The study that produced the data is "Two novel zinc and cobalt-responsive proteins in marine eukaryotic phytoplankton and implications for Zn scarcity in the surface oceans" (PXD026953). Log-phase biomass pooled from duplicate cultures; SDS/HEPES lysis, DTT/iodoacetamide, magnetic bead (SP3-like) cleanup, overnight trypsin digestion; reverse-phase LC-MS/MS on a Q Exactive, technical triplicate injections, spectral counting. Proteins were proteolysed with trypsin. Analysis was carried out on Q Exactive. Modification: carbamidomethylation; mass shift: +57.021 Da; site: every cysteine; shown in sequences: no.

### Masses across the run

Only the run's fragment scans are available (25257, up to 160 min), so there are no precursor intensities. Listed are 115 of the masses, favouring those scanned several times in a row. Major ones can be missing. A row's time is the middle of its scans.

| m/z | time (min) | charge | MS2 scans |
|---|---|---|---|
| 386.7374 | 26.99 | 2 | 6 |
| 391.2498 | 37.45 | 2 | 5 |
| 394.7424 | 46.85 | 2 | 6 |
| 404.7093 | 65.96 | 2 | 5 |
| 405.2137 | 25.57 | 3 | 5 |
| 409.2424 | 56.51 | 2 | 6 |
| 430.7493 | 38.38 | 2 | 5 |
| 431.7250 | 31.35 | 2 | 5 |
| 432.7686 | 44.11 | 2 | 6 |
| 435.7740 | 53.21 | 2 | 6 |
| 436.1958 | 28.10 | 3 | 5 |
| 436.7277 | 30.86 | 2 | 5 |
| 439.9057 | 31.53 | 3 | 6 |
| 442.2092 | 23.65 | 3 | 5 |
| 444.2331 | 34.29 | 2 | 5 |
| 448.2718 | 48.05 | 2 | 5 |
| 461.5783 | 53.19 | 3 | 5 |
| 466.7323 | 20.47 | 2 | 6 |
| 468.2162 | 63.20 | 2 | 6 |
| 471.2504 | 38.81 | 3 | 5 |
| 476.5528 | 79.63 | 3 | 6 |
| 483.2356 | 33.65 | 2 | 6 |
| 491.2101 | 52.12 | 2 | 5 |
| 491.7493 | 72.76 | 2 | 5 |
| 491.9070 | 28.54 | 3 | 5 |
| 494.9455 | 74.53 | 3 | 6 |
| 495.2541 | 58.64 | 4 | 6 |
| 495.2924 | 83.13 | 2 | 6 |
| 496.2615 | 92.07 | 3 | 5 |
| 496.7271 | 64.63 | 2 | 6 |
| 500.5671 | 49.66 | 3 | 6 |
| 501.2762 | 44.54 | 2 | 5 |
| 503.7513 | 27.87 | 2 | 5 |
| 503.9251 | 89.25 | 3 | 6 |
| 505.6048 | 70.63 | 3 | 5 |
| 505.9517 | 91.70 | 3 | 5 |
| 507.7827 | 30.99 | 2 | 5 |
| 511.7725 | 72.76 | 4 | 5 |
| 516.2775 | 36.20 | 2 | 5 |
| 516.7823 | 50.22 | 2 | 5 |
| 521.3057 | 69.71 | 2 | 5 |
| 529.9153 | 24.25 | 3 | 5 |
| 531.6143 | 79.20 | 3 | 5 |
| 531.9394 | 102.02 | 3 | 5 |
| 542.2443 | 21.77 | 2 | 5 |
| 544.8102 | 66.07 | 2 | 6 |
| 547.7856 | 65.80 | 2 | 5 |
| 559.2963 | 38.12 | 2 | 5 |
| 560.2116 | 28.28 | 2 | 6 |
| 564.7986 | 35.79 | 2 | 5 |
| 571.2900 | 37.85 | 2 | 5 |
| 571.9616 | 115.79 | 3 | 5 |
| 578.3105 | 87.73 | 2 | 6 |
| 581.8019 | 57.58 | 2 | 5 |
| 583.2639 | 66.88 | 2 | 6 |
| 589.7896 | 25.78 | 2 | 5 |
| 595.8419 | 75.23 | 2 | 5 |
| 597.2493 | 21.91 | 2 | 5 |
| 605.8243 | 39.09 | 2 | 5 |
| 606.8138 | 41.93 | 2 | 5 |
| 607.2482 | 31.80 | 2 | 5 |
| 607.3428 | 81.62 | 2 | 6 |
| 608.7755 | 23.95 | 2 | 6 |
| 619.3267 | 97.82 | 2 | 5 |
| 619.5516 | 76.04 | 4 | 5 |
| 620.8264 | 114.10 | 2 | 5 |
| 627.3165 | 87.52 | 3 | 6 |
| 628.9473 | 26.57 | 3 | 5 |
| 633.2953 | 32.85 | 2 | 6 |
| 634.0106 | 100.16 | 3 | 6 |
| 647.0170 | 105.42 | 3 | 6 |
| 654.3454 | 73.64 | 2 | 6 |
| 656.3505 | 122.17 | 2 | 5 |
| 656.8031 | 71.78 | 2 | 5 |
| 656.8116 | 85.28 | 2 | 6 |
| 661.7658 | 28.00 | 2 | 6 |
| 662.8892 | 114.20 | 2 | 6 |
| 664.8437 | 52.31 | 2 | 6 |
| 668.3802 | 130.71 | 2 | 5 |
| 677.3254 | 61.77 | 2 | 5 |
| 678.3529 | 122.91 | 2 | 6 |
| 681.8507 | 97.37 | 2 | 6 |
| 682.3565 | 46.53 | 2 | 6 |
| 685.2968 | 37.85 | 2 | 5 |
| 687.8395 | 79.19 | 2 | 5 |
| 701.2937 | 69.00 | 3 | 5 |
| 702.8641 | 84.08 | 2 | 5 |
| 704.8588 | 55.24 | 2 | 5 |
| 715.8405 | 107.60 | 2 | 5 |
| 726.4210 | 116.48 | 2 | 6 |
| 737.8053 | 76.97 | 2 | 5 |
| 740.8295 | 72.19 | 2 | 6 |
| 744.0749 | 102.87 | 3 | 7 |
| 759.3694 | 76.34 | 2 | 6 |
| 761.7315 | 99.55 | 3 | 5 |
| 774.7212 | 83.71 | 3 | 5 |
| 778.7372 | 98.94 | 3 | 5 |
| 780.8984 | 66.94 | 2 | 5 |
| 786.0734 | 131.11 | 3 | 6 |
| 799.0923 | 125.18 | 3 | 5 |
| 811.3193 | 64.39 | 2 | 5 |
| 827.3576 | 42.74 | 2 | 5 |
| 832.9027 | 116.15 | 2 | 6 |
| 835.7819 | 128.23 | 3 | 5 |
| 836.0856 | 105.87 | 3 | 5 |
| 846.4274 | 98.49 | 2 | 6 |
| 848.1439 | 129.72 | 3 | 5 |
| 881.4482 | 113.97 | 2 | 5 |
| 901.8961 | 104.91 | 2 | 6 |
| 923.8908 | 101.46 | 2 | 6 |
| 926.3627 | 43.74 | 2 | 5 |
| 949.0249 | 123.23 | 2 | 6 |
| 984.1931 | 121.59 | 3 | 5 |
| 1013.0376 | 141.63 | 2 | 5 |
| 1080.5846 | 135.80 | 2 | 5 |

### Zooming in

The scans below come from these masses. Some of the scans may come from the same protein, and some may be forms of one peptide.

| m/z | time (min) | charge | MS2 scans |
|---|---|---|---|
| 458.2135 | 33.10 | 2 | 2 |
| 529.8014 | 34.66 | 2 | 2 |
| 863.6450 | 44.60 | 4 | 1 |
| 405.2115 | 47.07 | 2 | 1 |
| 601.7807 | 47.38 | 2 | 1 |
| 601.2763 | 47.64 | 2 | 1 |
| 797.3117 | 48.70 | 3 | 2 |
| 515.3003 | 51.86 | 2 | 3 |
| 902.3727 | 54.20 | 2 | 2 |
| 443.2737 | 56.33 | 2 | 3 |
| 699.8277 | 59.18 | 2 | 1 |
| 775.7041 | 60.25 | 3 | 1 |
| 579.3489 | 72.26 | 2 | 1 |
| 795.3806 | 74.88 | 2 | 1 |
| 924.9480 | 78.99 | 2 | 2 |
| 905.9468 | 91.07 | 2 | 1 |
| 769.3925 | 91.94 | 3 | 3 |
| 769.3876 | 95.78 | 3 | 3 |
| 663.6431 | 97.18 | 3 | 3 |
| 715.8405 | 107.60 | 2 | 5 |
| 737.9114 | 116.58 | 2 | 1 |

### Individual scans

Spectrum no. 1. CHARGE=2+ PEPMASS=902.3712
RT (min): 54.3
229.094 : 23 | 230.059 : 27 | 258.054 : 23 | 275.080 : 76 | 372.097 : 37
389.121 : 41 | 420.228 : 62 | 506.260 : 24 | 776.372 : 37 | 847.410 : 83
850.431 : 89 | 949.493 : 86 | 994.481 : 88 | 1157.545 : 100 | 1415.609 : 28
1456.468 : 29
Matched peaks: 229.09 [int. NN] | 258.05 [b2-NH3+] | 275.08 [b2+] | 372.10 [b3-NH3+] | 389.12 [b3+] | 420.23 [y3+] | 776.37 [y6+] | 847.41 [y7+] | 994.48 [y8+] | 1157.55 [y9+] | 1415.61 [y11+]
Leading candidate: CNNEEYFANNQCIK
P(correct): 0.99
From: Uncharacterized protein (THAPSDRAFT_25062, B8CDN1, Thalassiosira pseudonana)

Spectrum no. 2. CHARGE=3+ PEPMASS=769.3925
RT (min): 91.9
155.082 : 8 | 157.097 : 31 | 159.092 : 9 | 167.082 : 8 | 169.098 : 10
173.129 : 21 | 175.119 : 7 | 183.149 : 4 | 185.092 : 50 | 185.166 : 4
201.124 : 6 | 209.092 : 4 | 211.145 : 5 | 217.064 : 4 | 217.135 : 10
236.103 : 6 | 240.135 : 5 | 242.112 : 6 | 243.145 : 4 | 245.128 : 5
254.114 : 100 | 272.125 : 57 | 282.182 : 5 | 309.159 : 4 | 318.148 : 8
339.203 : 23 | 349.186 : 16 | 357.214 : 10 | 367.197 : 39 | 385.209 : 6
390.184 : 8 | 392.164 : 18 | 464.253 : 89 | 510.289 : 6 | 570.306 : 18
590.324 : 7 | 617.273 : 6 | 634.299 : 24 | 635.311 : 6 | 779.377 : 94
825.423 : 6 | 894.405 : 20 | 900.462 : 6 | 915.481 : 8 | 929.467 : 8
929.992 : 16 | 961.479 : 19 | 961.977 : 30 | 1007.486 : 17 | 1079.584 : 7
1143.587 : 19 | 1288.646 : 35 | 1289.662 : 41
Matched peaks: 155.08 [int. PG] | 157.10 [a2+] | 167.08 [b2-H2O+] | 169.10 [int. PA] | 173.13 [int. SL-CO] | 183.15 [int. LP-CO] | 185.09 [b2+] | 201.12 [int. SL] | 211.15 [int. LP] | 217.14 [int. PF-CO] | 243.15 [int. NK] | 245.13 [int. PF] | 254.11 [b3-H2O+] | 272.13 [b3+] | 282.18 [int. PAL] | 318.15 [int. PGY] | 349.19 [y3-H2O+] | 357.21 [a4+] | 367.20 [y3+] | 385.21 [b4+] | 390.18 [int. M(ox)NK] | 392.16 [int. PFM(ox)] | 464.25 [y4+] | 510.29 [int. PALLD] | 634.30 [int. PFM(ox)NK] | 779.38 [y7+] | 894.41 [y8+] | 961.48 [y17++] | 961.98 [b18-NH3++] | 1007.49 [y9+] | 1288.65 [y12+]
Leading candidate: SPSLPFM(ox)NKPALLDPSMPGYK
P(correct): 0.90
From: Fucoxanthin chl a/c light-harvesting protein (Lhcr7, B8BYV4, Thalassiosira pseudonana)

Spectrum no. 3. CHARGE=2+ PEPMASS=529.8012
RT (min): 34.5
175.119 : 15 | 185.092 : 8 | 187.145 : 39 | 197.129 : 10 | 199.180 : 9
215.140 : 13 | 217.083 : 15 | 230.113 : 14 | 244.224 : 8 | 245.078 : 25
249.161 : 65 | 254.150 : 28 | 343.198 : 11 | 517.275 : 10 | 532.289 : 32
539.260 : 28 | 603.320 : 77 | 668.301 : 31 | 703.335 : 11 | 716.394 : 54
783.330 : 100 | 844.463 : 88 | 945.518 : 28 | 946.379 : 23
Matched peaks: 175.12 [y1+] | 187.15 [a2+] | 197.13 [b2-H2O+] | 215.14 [b2+] | 230.11 [int. TGA] | 254.15 [b3-H2O+] | 343.20 [b4+] | 532.29 [y5+] | 603.32 [y6+] | 716.39 [y7+] | 844.46 [y9+] | 945.52 [y10+]
Leading candidate: LTGAIANTAAR
P(correct): 0.99
From: Tim17-like protein (THAPSDRAFT_bd174, B8LEX2, Thalassiosira pseudonana)

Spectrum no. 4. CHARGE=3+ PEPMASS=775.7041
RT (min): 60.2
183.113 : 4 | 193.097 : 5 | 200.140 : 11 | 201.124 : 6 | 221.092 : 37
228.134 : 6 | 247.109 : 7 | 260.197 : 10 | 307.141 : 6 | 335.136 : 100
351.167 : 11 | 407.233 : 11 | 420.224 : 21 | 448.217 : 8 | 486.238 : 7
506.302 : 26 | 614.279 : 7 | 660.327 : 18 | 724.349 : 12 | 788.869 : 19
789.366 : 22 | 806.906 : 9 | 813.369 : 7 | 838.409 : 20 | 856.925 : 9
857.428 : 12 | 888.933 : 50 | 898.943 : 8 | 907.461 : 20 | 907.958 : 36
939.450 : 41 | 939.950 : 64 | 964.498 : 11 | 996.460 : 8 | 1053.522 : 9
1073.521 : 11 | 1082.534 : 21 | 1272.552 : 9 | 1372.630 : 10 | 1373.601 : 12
Matched peaks: 183.11 [int. TV-H2O] | 193.10 [a2+] | 200.14 [int. NL-CO] | 201.12 [int. TV] | 221.09 [b2+] | 228.13 [int. NL] | 247.11 [int. VM(ox)] | 260.20 [y2+] | 307.14 [a3+] | 335.14 [b3+] | 407.23 [y3+] | 420.22 [a4+] | 448.22 [b4+] | 506.30 [y4+] | 724.35 [y13++] | 788.87 [y14++] | 789.37 [y14++ iso1] | 838.41 [y15++] | 856.93 [y16-CH4SO++] | 857.43 [y16-CH4SO++ iso1] | 888.93 [y16++] | 939.45 [y17++] | 939.95 [y17++ iso1]
Leading candidate: YGNLTTVEEGDRPTNGDVM(ox)IK
P(correct): 0.99
From: Transmembrane protein (THAPSDRAFT_21327, B8BUP2, Thalassiosira pseudonana)

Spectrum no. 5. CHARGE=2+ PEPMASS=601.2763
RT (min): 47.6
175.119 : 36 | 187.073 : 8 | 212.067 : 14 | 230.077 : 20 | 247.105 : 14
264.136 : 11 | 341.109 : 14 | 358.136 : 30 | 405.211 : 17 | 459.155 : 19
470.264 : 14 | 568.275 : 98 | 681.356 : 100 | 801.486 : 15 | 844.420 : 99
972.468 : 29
Matched peaks: 175.12 [y1+] | 212.07 [b2-H2O+] | 230.08 [b2+] | 341.11 [b3-NH3+] | 358.14 [b3+] | 405.21 [y3+] | 568.28 [y4+] | 681.36 [y5+] | 844.42 [y6+]
Leading candidate: DNQYLYTER
P(correct): 0.99
From: Acyltransferase (THAPSDRAFT_928, B8BSU8, Thalassiosira pseudonana)

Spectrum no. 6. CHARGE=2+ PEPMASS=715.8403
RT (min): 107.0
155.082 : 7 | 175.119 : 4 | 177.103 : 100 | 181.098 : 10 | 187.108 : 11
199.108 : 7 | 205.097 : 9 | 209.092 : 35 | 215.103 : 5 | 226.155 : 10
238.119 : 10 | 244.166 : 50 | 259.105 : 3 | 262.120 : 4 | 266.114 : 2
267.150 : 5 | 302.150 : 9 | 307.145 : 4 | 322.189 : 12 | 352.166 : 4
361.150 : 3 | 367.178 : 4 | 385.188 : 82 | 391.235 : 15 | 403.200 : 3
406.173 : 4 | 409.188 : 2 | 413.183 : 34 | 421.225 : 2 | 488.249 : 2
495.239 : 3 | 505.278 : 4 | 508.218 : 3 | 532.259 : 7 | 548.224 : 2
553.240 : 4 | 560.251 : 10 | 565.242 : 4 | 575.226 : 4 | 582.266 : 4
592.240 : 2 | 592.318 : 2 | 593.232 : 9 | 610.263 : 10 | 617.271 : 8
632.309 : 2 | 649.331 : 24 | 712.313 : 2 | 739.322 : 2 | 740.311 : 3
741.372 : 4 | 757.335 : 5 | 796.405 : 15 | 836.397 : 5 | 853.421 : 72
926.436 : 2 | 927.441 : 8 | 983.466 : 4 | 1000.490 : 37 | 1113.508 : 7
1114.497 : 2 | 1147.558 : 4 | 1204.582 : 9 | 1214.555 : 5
Matched peaks: 155.08 [int. PG] | 177.10 [int. GF-CO] | 199.11 [a2+] | 205.10 [int. GF] | 209.09 [b2-H2O+] | 226.16 [y2-H2O+] | 244.17 [y2+] | 259.11 [int. GSN] | 262.12 [int. NF] | 266.11 [b3-H2O+] | 302.15 [int. PGF] | 352.17 [int. GFF] | 391.24 [y3+] | 406.17 [int. FGSN] | 409.19 [int. GFFG] | 413.18 [b4-H2O+] | 488.25 [y4-NH3+] | 505.28 [y4+] | 560.25 [b5-H2O+] | 617.27 [b6-H2O+] | 632.31 [y6-NH3+] | 649.33 [y6+] | 796.41 [y7+] | 836.40 [y8-NH3+] | 853.42 [y8+] | 983.47 [y9-NH3+] | 1000.49 [y9+] | 1147.56 [y10+] | 1204.58 [y11+]
Leading candidate: EPGFFGFGSNFPK
P(correct): 0.99
From: Fucoxanthin chl a/c light-harvesting protein (Lhcr7, B8BYV4, Thalassiosira pseudonana)

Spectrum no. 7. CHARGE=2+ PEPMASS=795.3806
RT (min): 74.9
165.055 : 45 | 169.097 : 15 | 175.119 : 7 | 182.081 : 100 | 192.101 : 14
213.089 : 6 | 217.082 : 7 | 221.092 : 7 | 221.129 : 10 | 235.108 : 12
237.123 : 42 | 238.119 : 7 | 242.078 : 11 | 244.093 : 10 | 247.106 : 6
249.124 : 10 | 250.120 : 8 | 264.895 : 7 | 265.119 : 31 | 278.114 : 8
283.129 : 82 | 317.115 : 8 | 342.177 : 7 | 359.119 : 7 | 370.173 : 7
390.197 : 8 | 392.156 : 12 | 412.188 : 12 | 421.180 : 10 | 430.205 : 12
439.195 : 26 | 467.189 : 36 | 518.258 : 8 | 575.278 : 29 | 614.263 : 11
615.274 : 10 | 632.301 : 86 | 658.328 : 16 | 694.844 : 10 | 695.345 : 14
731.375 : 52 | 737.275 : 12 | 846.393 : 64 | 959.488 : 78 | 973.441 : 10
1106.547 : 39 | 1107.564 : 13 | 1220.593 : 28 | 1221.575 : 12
Matched peaks: 169.10 [int. PA] | 244.09 [int. NE] | 342.18 [a5+] | 370.17 [b5+] | 390.20 [y3+] | 467.19 [b6-NH3+] | 518.26 [y5+] | 575.28 [y6+] | 614.26 [b7-NH3+] | 615.27 [y7-NH3+] | 632.30 [y7+] | 694.84 [y14++] | 695.35 [y14++ iso1] | 731.38 [y8+] | 846.39 [y9+] | 959.49 [y10+] | 1106.55 [y11+] | 1220.59 [y12+]
Leading candidate: GGSPANFLDVGGGANEK
P(correct): 0.99
From: Succinate--CoA ligase [ADP-forming] subunit beta, mitochondrial (SCS1, B8BS06, Thalassiosira pseudonana)

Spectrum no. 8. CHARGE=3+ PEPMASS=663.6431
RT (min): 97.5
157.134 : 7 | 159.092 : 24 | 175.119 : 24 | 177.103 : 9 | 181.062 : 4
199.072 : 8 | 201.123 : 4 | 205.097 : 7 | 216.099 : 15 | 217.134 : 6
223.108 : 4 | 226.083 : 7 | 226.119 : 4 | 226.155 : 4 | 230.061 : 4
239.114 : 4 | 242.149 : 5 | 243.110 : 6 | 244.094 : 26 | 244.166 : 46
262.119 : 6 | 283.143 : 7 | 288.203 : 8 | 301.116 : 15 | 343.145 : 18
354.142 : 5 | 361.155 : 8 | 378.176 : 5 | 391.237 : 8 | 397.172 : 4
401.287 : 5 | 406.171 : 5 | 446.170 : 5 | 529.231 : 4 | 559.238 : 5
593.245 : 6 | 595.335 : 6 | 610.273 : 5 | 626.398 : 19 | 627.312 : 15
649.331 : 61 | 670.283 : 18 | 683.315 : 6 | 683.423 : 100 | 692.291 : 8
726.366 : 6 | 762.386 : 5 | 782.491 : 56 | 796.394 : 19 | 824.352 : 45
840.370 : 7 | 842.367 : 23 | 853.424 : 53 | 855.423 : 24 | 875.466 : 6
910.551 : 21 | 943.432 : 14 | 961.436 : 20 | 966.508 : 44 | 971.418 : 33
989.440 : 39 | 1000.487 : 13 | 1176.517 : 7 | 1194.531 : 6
Relative to scan 6, the neutral mass is about 558.24 Da heavier. Recurring here: scan 6's y2+, y3+, y6+, y7+, y8+ and y9+.
Matched peaks: 199.07 [b2-H2O+] | 226.16 [y2-H2O+] | 244.17 [y2+] | 262.12 [int. GFG] | 391.24 [y3+] | 406.17 [int. FGSN] | 559.24 [b5+] | 649.33 [y6+] | 670.28 [b6-H2O+] | 796.39 [y7+] | 824.35 [b8-H2O+] | 842.37 [b8+] | 853.42 [y8+] | 961.44 [a9+] | 971.42 [b9-H2O+] | 989.44 [b9+] | 1000.49 [y9+] | 1176.52 [b11-NH3+]
Leading candidate: ESGEREPGFFGFGSNFPK
P(correct): 0.90
From: Fucoxanthin chl a/c light-harvesting protein (Lhcr7, B8BYV4, Thalassiosira pseudonana)
Probably co-isolated: NEGLDYFNQQVGPQILR, charge 3, m/z 664.33; its peaks: 175.12 [y1+] | 244.09 [b2+] | 288.20 [y2+] | 301.12 [b3+] | 401.29 [y3+] | 626.40 [y5+] | 683.42 [y6+] | 692.29 [b6+] | 782.49 [y7+] | 910.55 [y8+]

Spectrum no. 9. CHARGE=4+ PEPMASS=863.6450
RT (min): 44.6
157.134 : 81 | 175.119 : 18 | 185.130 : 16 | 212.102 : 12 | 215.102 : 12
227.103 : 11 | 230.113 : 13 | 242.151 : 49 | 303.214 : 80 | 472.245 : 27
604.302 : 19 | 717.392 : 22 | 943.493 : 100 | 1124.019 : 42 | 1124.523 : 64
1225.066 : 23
Matched peaks: 157.13 [a2+] | 175.12 [y1+] | 185.13 [b2+] | 212.10 [int. NP] | 227.10 [int. PE] | 230.11 [int. GAT] | 242.15 [b3+] | 303.21 [y2+] | 472.25 [y8++] | 604.30 [y5+] | 717.39 [y6+] | 943.49 [y8+] | 1124.02 [y21++] | 1124.52 [y21++ iso1]
Leading candidate: AIGATSDATSESNPTDSGDKTENSTAPELGEDKR
P(correct): 0.60
From: Uncharacterized protein (THAPSDRAFT_22141, B8C194, Thalassiosira pseudonana), if the peptide is right

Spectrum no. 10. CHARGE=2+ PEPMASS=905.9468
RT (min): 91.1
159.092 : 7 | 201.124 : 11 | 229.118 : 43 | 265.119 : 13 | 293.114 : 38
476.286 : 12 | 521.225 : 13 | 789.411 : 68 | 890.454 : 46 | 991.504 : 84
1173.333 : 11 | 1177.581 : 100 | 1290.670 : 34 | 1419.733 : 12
Matched peaks: 159.09 [imm W] | 201.12 [a2+] | 229.12 [b2+] | 265.12 [int. EY-CO] | 293.11 [int. EY] | 476.29 [y4+] | 521.23 [b4+] | 789.41 [y7+] | 890.45 [y8+] | 991.50 [y9+] | 1177.58 [y10+] | 1290.67 [y11+]
Leading candidate: VEYELWTTPTDTISR
P(correct): 0.99
From: Uncharacterized protein (THAPSDRAFT_25062, B8CDN1, Thalassiosira pseudonana)

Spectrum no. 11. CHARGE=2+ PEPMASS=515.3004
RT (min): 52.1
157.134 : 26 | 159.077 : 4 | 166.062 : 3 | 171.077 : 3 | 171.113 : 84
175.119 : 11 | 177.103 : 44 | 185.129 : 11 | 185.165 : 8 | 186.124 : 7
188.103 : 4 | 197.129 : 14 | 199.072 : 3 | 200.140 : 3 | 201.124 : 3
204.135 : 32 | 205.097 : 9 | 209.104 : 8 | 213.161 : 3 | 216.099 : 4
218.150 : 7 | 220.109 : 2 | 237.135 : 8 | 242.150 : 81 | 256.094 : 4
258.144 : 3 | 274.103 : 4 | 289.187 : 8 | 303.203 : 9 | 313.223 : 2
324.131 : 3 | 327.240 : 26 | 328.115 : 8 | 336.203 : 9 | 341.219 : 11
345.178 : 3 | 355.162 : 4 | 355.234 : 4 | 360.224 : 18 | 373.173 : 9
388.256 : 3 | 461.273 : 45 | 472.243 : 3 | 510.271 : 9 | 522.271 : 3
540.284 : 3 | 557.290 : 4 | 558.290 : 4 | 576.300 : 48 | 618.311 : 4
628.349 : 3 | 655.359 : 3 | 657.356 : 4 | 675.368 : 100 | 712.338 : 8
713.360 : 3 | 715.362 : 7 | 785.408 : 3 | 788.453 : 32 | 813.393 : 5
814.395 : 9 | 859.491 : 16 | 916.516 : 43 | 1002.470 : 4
Matched peaks: 157.13 [int. AL-CO] | 159.08 [int. TG] | 171.11 [b2+] | 185.13 [int. AL] | 186.12 [y2-H2O+] | 204.14 [y2+] | 242.15 [b3+] | 327.24 [a4+] | 355.23 [b4+] | 388.26 [y4+] | 557.29 [y6-NH3+] | 657.36 [y7-H2O+] | 675.37 [y7+] | 788.45 [y8+] | 859.49 [y9+] | 916.52 [y10+]
Leading candidate: LGALTGEALGK
P(correct): 0.99
From: Uncharacterized protein (CDEB00056_LOCUS1930, A0A7S3PVN1, Chaetoceros debilis)

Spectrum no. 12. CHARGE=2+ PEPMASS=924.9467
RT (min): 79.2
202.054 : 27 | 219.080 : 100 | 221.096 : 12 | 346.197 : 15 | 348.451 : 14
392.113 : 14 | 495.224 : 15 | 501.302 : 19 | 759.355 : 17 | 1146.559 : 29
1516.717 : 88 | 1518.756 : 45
Matched peaks: 219.08 [b2+] | 501.30 [y5+] | 1146.56 [y11+] | 1516.72 [y15+]
Leading candidate: AM(ox)LPSSVADGESWSGPIK picked at isotope +1
P(correct): 0.60
From: Sodium phosphate cotransporter, Na/Pi cotransport system protein (THAPSDRAFT_24435, B8CA16, Thalassiosira pseudonana), if the peptide is right

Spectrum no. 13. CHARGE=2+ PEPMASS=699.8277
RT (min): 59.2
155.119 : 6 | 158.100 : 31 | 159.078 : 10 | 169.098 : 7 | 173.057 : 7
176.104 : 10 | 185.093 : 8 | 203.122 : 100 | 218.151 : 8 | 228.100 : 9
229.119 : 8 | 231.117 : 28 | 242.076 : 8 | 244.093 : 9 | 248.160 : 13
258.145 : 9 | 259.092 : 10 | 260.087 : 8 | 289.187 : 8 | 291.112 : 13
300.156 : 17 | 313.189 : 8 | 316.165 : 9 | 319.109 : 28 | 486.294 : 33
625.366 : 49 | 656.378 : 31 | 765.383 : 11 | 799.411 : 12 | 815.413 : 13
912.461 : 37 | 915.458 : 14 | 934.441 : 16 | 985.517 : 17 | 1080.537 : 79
Matched peaks: 159.08 [b2+] | 248.16 [y2+] | 291.11 [a3+] | 316.17 [int. PAF] | 319.11 [b3+] | 765.38 [y7+] | 912.46 [y8+] | 1080.54 [y10+]
Leading candidate: TGCPAFFQNGATK
P(correct): 0.90
From: Sodium phosphate cotransporter, Na/Pi cotransport system protein (THAPSDRAFT_24435, B8CA16, Thalassiosira pseudonana)

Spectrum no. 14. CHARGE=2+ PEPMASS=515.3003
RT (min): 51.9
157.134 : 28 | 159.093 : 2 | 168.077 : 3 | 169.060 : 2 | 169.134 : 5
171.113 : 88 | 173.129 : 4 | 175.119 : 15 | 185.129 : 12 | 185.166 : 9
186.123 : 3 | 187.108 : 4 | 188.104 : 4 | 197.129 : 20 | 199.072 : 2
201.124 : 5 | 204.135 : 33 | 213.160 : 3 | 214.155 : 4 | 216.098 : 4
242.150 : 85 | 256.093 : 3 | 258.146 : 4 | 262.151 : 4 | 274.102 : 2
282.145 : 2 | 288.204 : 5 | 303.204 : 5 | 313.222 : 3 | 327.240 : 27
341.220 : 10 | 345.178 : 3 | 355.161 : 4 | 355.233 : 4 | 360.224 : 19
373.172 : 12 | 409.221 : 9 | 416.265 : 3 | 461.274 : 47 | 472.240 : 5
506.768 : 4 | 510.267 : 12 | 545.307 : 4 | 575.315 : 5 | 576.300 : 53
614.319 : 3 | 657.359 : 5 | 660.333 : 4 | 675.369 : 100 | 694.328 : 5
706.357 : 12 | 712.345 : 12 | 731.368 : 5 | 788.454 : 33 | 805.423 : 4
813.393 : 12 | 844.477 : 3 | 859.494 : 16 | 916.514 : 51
The same precursor as scan 11 and at about the same time. The peaks in common include scan 11's b2+, b3+, b4+, y2+, y7+, y8+, y9+ and y10+.
Matched peaks: 157.13 [int. AL-CO] | 171.11 [b2+] | 185.13 [int. AL] | 186.12 [y2-H2O+] | 187.11 [y2-NH3+] | 204.14 [y2+] | 214.16 [a3+] | 242.15 [b3+] | 327.24 [a4+] | 355.23 [b4+] | 657.36 [y7-H2O+] | 675.37 [y7+] | 788.45 [y8+] | 859.49 [y9+] | 916.51 [y10+]
Leading candidate: LGALTGEALGK
P(correct): 0.98
From: Uncharacterized protein (CDEB00056_LOCUS1930, A0A7S3PVN1, Chaetoceros debilis)

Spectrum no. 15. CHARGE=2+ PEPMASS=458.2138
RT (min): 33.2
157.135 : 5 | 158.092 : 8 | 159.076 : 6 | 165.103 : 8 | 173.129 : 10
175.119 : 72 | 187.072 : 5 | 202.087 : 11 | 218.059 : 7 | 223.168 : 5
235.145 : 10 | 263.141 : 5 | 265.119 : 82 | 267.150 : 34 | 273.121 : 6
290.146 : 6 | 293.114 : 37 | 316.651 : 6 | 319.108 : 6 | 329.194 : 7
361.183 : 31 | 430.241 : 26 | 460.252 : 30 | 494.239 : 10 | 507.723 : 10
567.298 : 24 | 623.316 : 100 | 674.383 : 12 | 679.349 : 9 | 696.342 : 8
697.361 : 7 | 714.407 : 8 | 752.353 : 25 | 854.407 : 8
Matched peaks: 158.09 [y1-NH3+] | 159.08 [int. AD-CO] | 175.12 [y1+] | 187.07 [int. AD] | 235.15 [int. YV-CO] | 263.14 [int. YV] | 265.12 [a2+] | 273.12 [y2-NH3+] | 290.15 [y2+] | 293.11 [b2+] | 361.18 [y3+] | 460.25 [y4+] | 623.32 [y5+] | 752.35 [y6+]
Leading candidate: YEYVADR
P(correct): 0.99
From: Transmembrane protein (THAPSDRAFT_21327, B8BUP2, Thalassiosira pseudonana)

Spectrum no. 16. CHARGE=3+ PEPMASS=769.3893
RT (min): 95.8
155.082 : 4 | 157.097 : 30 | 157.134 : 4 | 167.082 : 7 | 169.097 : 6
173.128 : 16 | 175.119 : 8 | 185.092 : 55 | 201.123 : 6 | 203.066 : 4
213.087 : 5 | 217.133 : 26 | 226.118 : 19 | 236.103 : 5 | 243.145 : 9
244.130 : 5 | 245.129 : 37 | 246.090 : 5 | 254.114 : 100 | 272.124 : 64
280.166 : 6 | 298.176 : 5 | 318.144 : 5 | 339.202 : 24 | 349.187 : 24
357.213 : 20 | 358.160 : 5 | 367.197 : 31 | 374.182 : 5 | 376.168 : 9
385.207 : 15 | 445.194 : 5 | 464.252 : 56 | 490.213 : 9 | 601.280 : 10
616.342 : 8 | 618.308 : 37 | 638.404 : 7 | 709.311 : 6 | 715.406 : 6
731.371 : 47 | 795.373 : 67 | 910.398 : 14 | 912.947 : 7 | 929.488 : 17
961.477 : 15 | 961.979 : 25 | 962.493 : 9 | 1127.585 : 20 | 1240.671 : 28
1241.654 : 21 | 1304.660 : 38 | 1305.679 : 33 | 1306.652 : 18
The same precursor as scan 2, but 4 min later. A modification may sit on another residue here, which would move the fragments between the two sites. The peaks in common include scan 2's b2+, b3+, b4+, y3+, y4+ and y17++.
Matched peaks: 155.08 [int. PG] | 157.10 [a2+] | 167.08 [b2-H2O+] | 169.10 [int. PA] | 173.13 [int. SL-CO] | 185.09 [b2+] | 201.12 [int. SL] | 213.09 [int. DP] | 217.13 [int. PF-CO] | 243.15 [int. NK] | 244.13 [a3+] | 245.13 [int. PF] | 246.09 [int. MN] | 254.11 [b3-H2O+] | 272.12 [b3+] | 280.17 [int. PSL-H2O] | 298.18 [int. PSL] | 318.14 [int. PGY] | 349.19 [y3-H2O+] | 357.21 [a4+] | 367.20 [y3+] | 376.17 [int. PFM] | 385.21 [b4+] | 464.25 [y4+] | 490.21 [int. PFMN] | 618.31 [int. PFMNK] | 731.37 [y7-CH4SO+] | 795.37 [y7+] | 910.40 [y8+] | 912.95 [y16++] | 929.49 [y17-CH4SO++] | 961.48 [y17++] | 961.98 [b18-NH3++] | 1304.66 [y12+]
Leading candidate: SPSLPFMNKPALLDPSM(ox)PGYK
P(correct): 0.90
From: Fucoxanthin chl a/c light-harvesting protein (Lhcr7, B8BYV4, Thalassiosira pseudonana)

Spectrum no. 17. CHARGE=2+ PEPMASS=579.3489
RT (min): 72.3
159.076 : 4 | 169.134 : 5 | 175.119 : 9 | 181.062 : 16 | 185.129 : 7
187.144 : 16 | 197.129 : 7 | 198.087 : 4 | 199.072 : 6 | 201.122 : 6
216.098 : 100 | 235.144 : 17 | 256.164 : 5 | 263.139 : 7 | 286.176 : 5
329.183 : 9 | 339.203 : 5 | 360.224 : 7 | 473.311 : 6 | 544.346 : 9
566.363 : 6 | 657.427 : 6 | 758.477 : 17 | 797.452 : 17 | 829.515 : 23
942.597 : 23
Matched peaks: 185.13 [int. IA] | 198.09 [b2-H2O+] | 199.07 [b2-NH3+] | 201.12 [y2-NH3+] | 216.10 [b2+] | 256.16 [int. ALA] | 286.18 [int. IAT] | 329.18 [b3+] | 360.22 [y4+] | 473.31 [y5+] | 544.35 [y6+] | 657.43 [y7+] | 758.48 [y8+] | 829.52 [y9+] | 942.60 [y10+]
Leading candidate: SQIATIALAAAK
P(correct): 0.99
From: GDT1 family protein (THAPSDRAFT_36568, B8LBV7, Thalassiosira pseudonana)

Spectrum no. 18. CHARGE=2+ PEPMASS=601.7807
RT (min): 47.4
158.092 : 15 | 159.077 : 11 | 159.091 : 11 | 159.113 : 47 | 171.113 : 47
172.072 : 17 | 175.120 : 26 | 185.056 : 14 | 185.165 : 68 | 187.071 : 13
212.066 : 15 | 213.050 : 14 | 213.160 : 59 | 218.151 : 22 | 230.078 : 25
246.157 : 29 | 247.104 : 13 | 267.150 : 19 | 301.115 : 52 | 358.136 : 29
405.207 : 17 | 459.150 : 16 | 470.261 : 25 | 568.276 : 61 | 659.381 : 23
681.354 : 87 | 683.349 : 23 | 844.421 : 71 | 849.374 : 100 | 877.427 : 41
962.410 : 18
Matched peaks: 158.09 [y1-NH3+] | 175.12 [y1+] | 212.07 [b2-H2O+] | 213.05 [b2-NH3+] | 230.08 [b2+] | 358.14 [b3+] | 405.21 [y3+] | 568.28 [y4+] | 681.35 [y5+] | 844.42 [y6+]
Leading candidate: DNQYLYTER picked at isotope +1
P(correct): 0.99
From: Acyltransferase (THAPSDRAFT_928, B8BSU8, Thalassiosira pseudonana)

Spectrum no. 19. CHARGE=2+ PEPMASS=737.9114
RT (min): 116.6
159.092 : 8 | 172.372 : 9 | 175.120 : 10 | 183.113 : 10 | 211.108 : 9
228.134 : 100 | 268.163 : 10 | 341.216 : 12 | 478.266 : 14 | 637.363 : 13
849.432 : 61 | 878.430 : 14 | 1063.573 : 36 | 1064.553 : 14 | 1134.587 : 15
Matched peaks: 211.11 [b2-NH3+] | 228.13 [b2+] | 341.22 [b3+] | 637.36 [y5+] | 849.43 [y7+] | 1063.57 [y9+] | 1134.59 [y10+]
Leading candidate: LNLATLPDELFTK
P(correct): 0.90
From: Acyltransferase (THAPSDRAFT_928, B8BSU8, Thalassiosira pseudonana)

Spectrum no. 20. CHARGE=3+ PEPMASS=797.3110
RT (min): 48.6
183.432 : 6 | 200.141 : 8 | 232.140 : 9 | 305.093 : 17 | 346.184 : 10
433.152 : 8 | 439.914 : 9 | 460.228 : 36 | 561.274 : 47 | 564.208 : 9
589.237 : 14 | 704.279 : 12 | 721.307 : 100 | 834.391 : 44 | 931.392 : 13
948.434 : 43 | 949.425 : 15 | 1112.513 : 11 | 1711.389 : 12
Matched peaks: 232.14 [y2+] | 305.09 [b3+] | 346.18 [y3+] | 433.15 [b4+] | 460.23 [y4+] | 561.27 [y5+] | 589.24 [b6+] | 721.31 [y6+] | 834.39 [y7+] | 948.43 [y8+]
Leading candidate: SGCQGVDGENDCYNLCTNNGR
P(correct): 0.99
From: Uncharacterized protein (THAPSDRAFT_25062, B8CDN1, Thalassiosira pseudonana)

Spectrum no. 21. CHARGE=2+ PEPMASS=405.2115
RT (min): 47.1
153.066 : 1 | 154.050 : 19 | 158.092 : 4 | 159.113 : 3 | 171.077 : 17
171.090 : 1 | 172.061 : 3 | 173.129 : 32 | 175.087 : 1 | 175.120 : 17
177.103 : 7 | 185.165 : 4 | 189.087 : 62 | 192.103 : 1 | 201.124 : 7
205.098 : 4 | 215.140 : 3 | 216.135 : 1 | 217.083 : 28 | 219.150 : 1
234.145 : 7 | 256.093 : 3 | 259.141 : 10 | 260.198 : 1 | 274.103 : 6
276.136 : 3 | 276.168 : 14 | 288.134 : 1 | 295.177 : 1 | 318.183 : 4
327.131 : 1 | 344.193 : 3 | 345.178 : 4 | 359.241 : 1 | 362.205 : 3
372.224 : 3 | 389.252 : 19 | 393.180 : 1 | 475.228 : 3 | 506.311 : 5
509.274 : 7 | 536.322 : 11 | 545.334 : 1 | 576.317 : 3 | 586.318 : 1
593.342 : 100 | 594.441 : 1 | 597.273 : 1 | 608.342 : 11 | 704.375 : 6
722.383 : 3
Matched peaks: 158.09 [y1-NH3+] | 175.12 [y1+] | 177.10 [int. GF-CO] | 189.09 [a2+] | 205.10 [int. GF] | 215.14 [int. LT] | 217.08 [b2+] | 256.09 [b3-H2O+] | 259.14 [y2-NH3+] | 274.10 [b3+] | 276.17 [y2+] | 318.18 [int. GFL] | 372.22 [y3-NH3+] | 389.25 [y3+] | 536.32 [y4+] | 576.32 [y5-NH3+] | 593.34 [y5+] | 704.38 [y6-H2O+] | 722.38 [y6+]
Leading candidate: SEGFLTR
P(correct): 0.99
From: dTMP kinase (CTEN210_04498, A0AAD3CL30, Chaetoceros tenuissimus)

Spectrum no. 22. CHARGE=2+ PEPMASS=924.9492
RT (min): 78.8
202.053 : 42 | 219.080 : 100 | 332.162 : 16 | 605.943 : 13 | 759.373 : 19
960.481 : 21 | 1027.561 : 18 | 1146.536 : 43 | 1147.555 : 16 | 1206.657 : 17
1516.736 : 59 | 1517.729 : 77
Matched peaks: 219.08 [b2+] | 332.16 [b3+] | 960.48 [y9+] | 1146.54 [y11+] | 1516.74 [y15+] | 1517.73 [y15+ iso1]
Leading candidate: AM(ox)LPSSVADGESWSGPIK picked at isotope +1
P(correct): 0.60
From: Sodium phosphate cotransporter, Na/Pi cotransport system protein (THAPSDRAFT_24435, B8CA16, Thalassiosira pseudonana), if the peptide is right

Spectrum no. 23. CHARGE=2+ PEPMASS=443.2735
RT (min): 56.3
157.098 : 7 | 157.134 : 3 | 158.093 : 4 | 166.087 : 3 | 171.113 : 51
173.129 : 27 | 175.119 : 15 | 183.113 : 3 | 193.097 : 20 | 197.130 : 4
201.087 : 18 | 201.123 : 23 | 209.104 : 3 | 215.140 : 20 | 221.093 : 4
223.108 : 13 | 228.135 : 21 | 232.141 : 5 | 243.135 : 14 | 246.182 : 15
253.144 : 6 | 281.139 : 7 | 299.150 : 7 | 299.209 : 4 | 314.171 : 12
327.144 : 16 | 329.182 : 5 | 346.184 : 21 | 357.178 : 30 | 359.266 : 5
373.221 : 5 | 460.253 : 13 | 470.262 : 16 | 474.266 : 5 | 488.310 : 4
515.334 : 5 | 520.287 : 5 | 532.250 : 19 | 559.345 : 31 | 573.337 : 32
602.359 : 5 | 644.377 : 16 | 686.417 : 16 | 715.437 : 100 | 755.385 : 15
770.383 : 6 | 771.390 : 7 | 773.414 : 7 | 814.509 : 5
Matched peaks: 171.11 [b2+] | 228.14 [b3+] | 246.18 [y2+] | 314.17 [int. AEI] | 357.18 [int. GVAE] | 359.27 [y3+] | 488.31 [y4+] | 559.35 [y5+] | 715.44 [y7+] | 814.51 [y8+]
Leading candidate: AVGVAEIVK
P(correct): 0.99
From: Succinate--CoA ligase [ADP-forming] subunit beta, mitochondrial (SCS1, B8BS06, Thalassiosira pseudonana)

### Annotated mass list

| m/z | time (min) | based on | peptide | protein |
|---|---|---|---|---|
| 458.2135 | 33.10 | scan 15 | YEYVADR | Transmembrane protein (B8BUP2) |
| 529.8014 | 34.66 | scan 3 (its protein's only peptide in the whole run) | LTGAIANTAAR | Tim17-like protein (B8LEX2) (rests on one peptide) |
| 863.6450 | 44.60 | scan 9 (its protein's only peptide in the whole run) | AIGATSDATSESNPTDSGDKTENSTAPELGEDKR (uncertain) | Uncharacterized protein (B8C194), if the peptide is right (rests on one peptide) |
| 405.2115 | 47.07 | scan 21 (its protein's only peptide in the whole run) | SEGFLTR | dTMP kinase (A0AAD3CL30) (rests on one peptide) |
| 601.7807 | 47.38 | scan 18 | DNQYLYTER picked at isotope +1 | Acyltransferase (B8BSU8) |
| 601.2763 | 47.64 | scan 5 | DNQYLYTER | Acyltransferase (B8BSU8) |
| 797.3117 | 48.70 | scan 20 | SGCQGVDGENDCYNLCTNNGR | Uncharacterized protein (B8CDN1) |
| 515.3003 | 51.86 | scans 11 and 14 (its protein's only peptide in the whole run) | LGALTGEALGK | Uncharacterized protein (A0A7S3PVN1) (rests on one peptide) |
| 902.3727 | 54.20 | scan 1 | CNNEEYFANNQCIK | Uncharacterized protein (B8CDN1) |
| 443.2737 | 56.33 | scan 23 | AVGVAEIVK | SCS1 |
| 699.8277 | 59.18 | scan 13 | TGCPAFFQNGATK | Sodium phosphate cotransporter, Na/Pi cotransport system protein (B8CA16) |
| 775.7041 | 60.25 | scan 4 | YGNLTTVEEGDRPTNGDVM(ox)IK | Transmembrane protein (B8BUP2) |
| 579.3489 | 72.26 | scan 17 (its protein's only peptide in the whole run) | SQIATIALAAAK | GDT1 family protein (B8LBV7) (rests on one peptide) |
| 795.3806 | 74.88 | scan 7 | GGSPANFLDVGGGANEK | SCS1 |
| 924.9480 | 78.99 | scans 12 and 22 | AM(ox)LPSSVADGESWSGPIK picked at isotope +1 (uncertain) | Sodium phosphate cotransporter, Na/Pi cotransport system protein (B8CA16), if the peptide is right |
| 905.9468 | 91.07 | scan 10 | VEYELWTTPTDTISR | Uncharacterized protein (B8CDN1) |
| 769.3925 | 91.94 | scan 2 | SPSLPFM(ox)NKPALLDPSMPGYK | Lhcr7 |
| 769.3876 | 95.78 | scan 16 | SPSLPFMNKPALLDPSM(ox)PGYK | Lhcr7 |
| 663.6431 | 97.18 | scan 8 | ESGEREPGFFGFGSNFPK | Lhcr7 |
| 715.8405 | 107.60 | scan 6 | EPGFFGFGSNFPK | Lhcr7 |
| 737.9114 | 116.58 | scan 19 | LNLATLPDELFTK | Acyltransferase (B8BSU8) |

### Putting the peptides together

- Scans 1, 10 and 20: 3 peptides of Uncharacterized protein (THAPSDRAFT_25062, B8CDN1, Thalassiosira pseudonana). These scans cover residues 230-244, 275-295 and 349-362 of its 535 residues.
- Scans 2, 6, 8 and 16: 3 peptides of Fucoxanthin chl a/c light-harvesting protein (Lhcr7, B8BYV4, Thalassiosira pseudonana). These scans cover residues 35-55 and 151-168 of its 214 residues.
- Scans 4 and 15: 2 peptides of Transmembrane protein (THAPSDRAFT_21327, B8BUP2, Thalassiosira pseudonana). These scans cover residues 331-358 of its 556 residues.
- Scans 5, 18 and 19: 2 peptides of Acyltransferase (THAPSDRAFT_928, B8BSU8, Thalassiosira pseudonana). These scans cover residues 6-18 and 129-137 of its 376 residues.
- Scans 7 and 23: 2 peptides of Succinate--CoA ligase [ADP-forming] subunit beta, mitochondrial (SCS1, B8BS06, Thalassiosira pseudonana). These scans cover residues 294-310 and 395-403 of its 419 residues.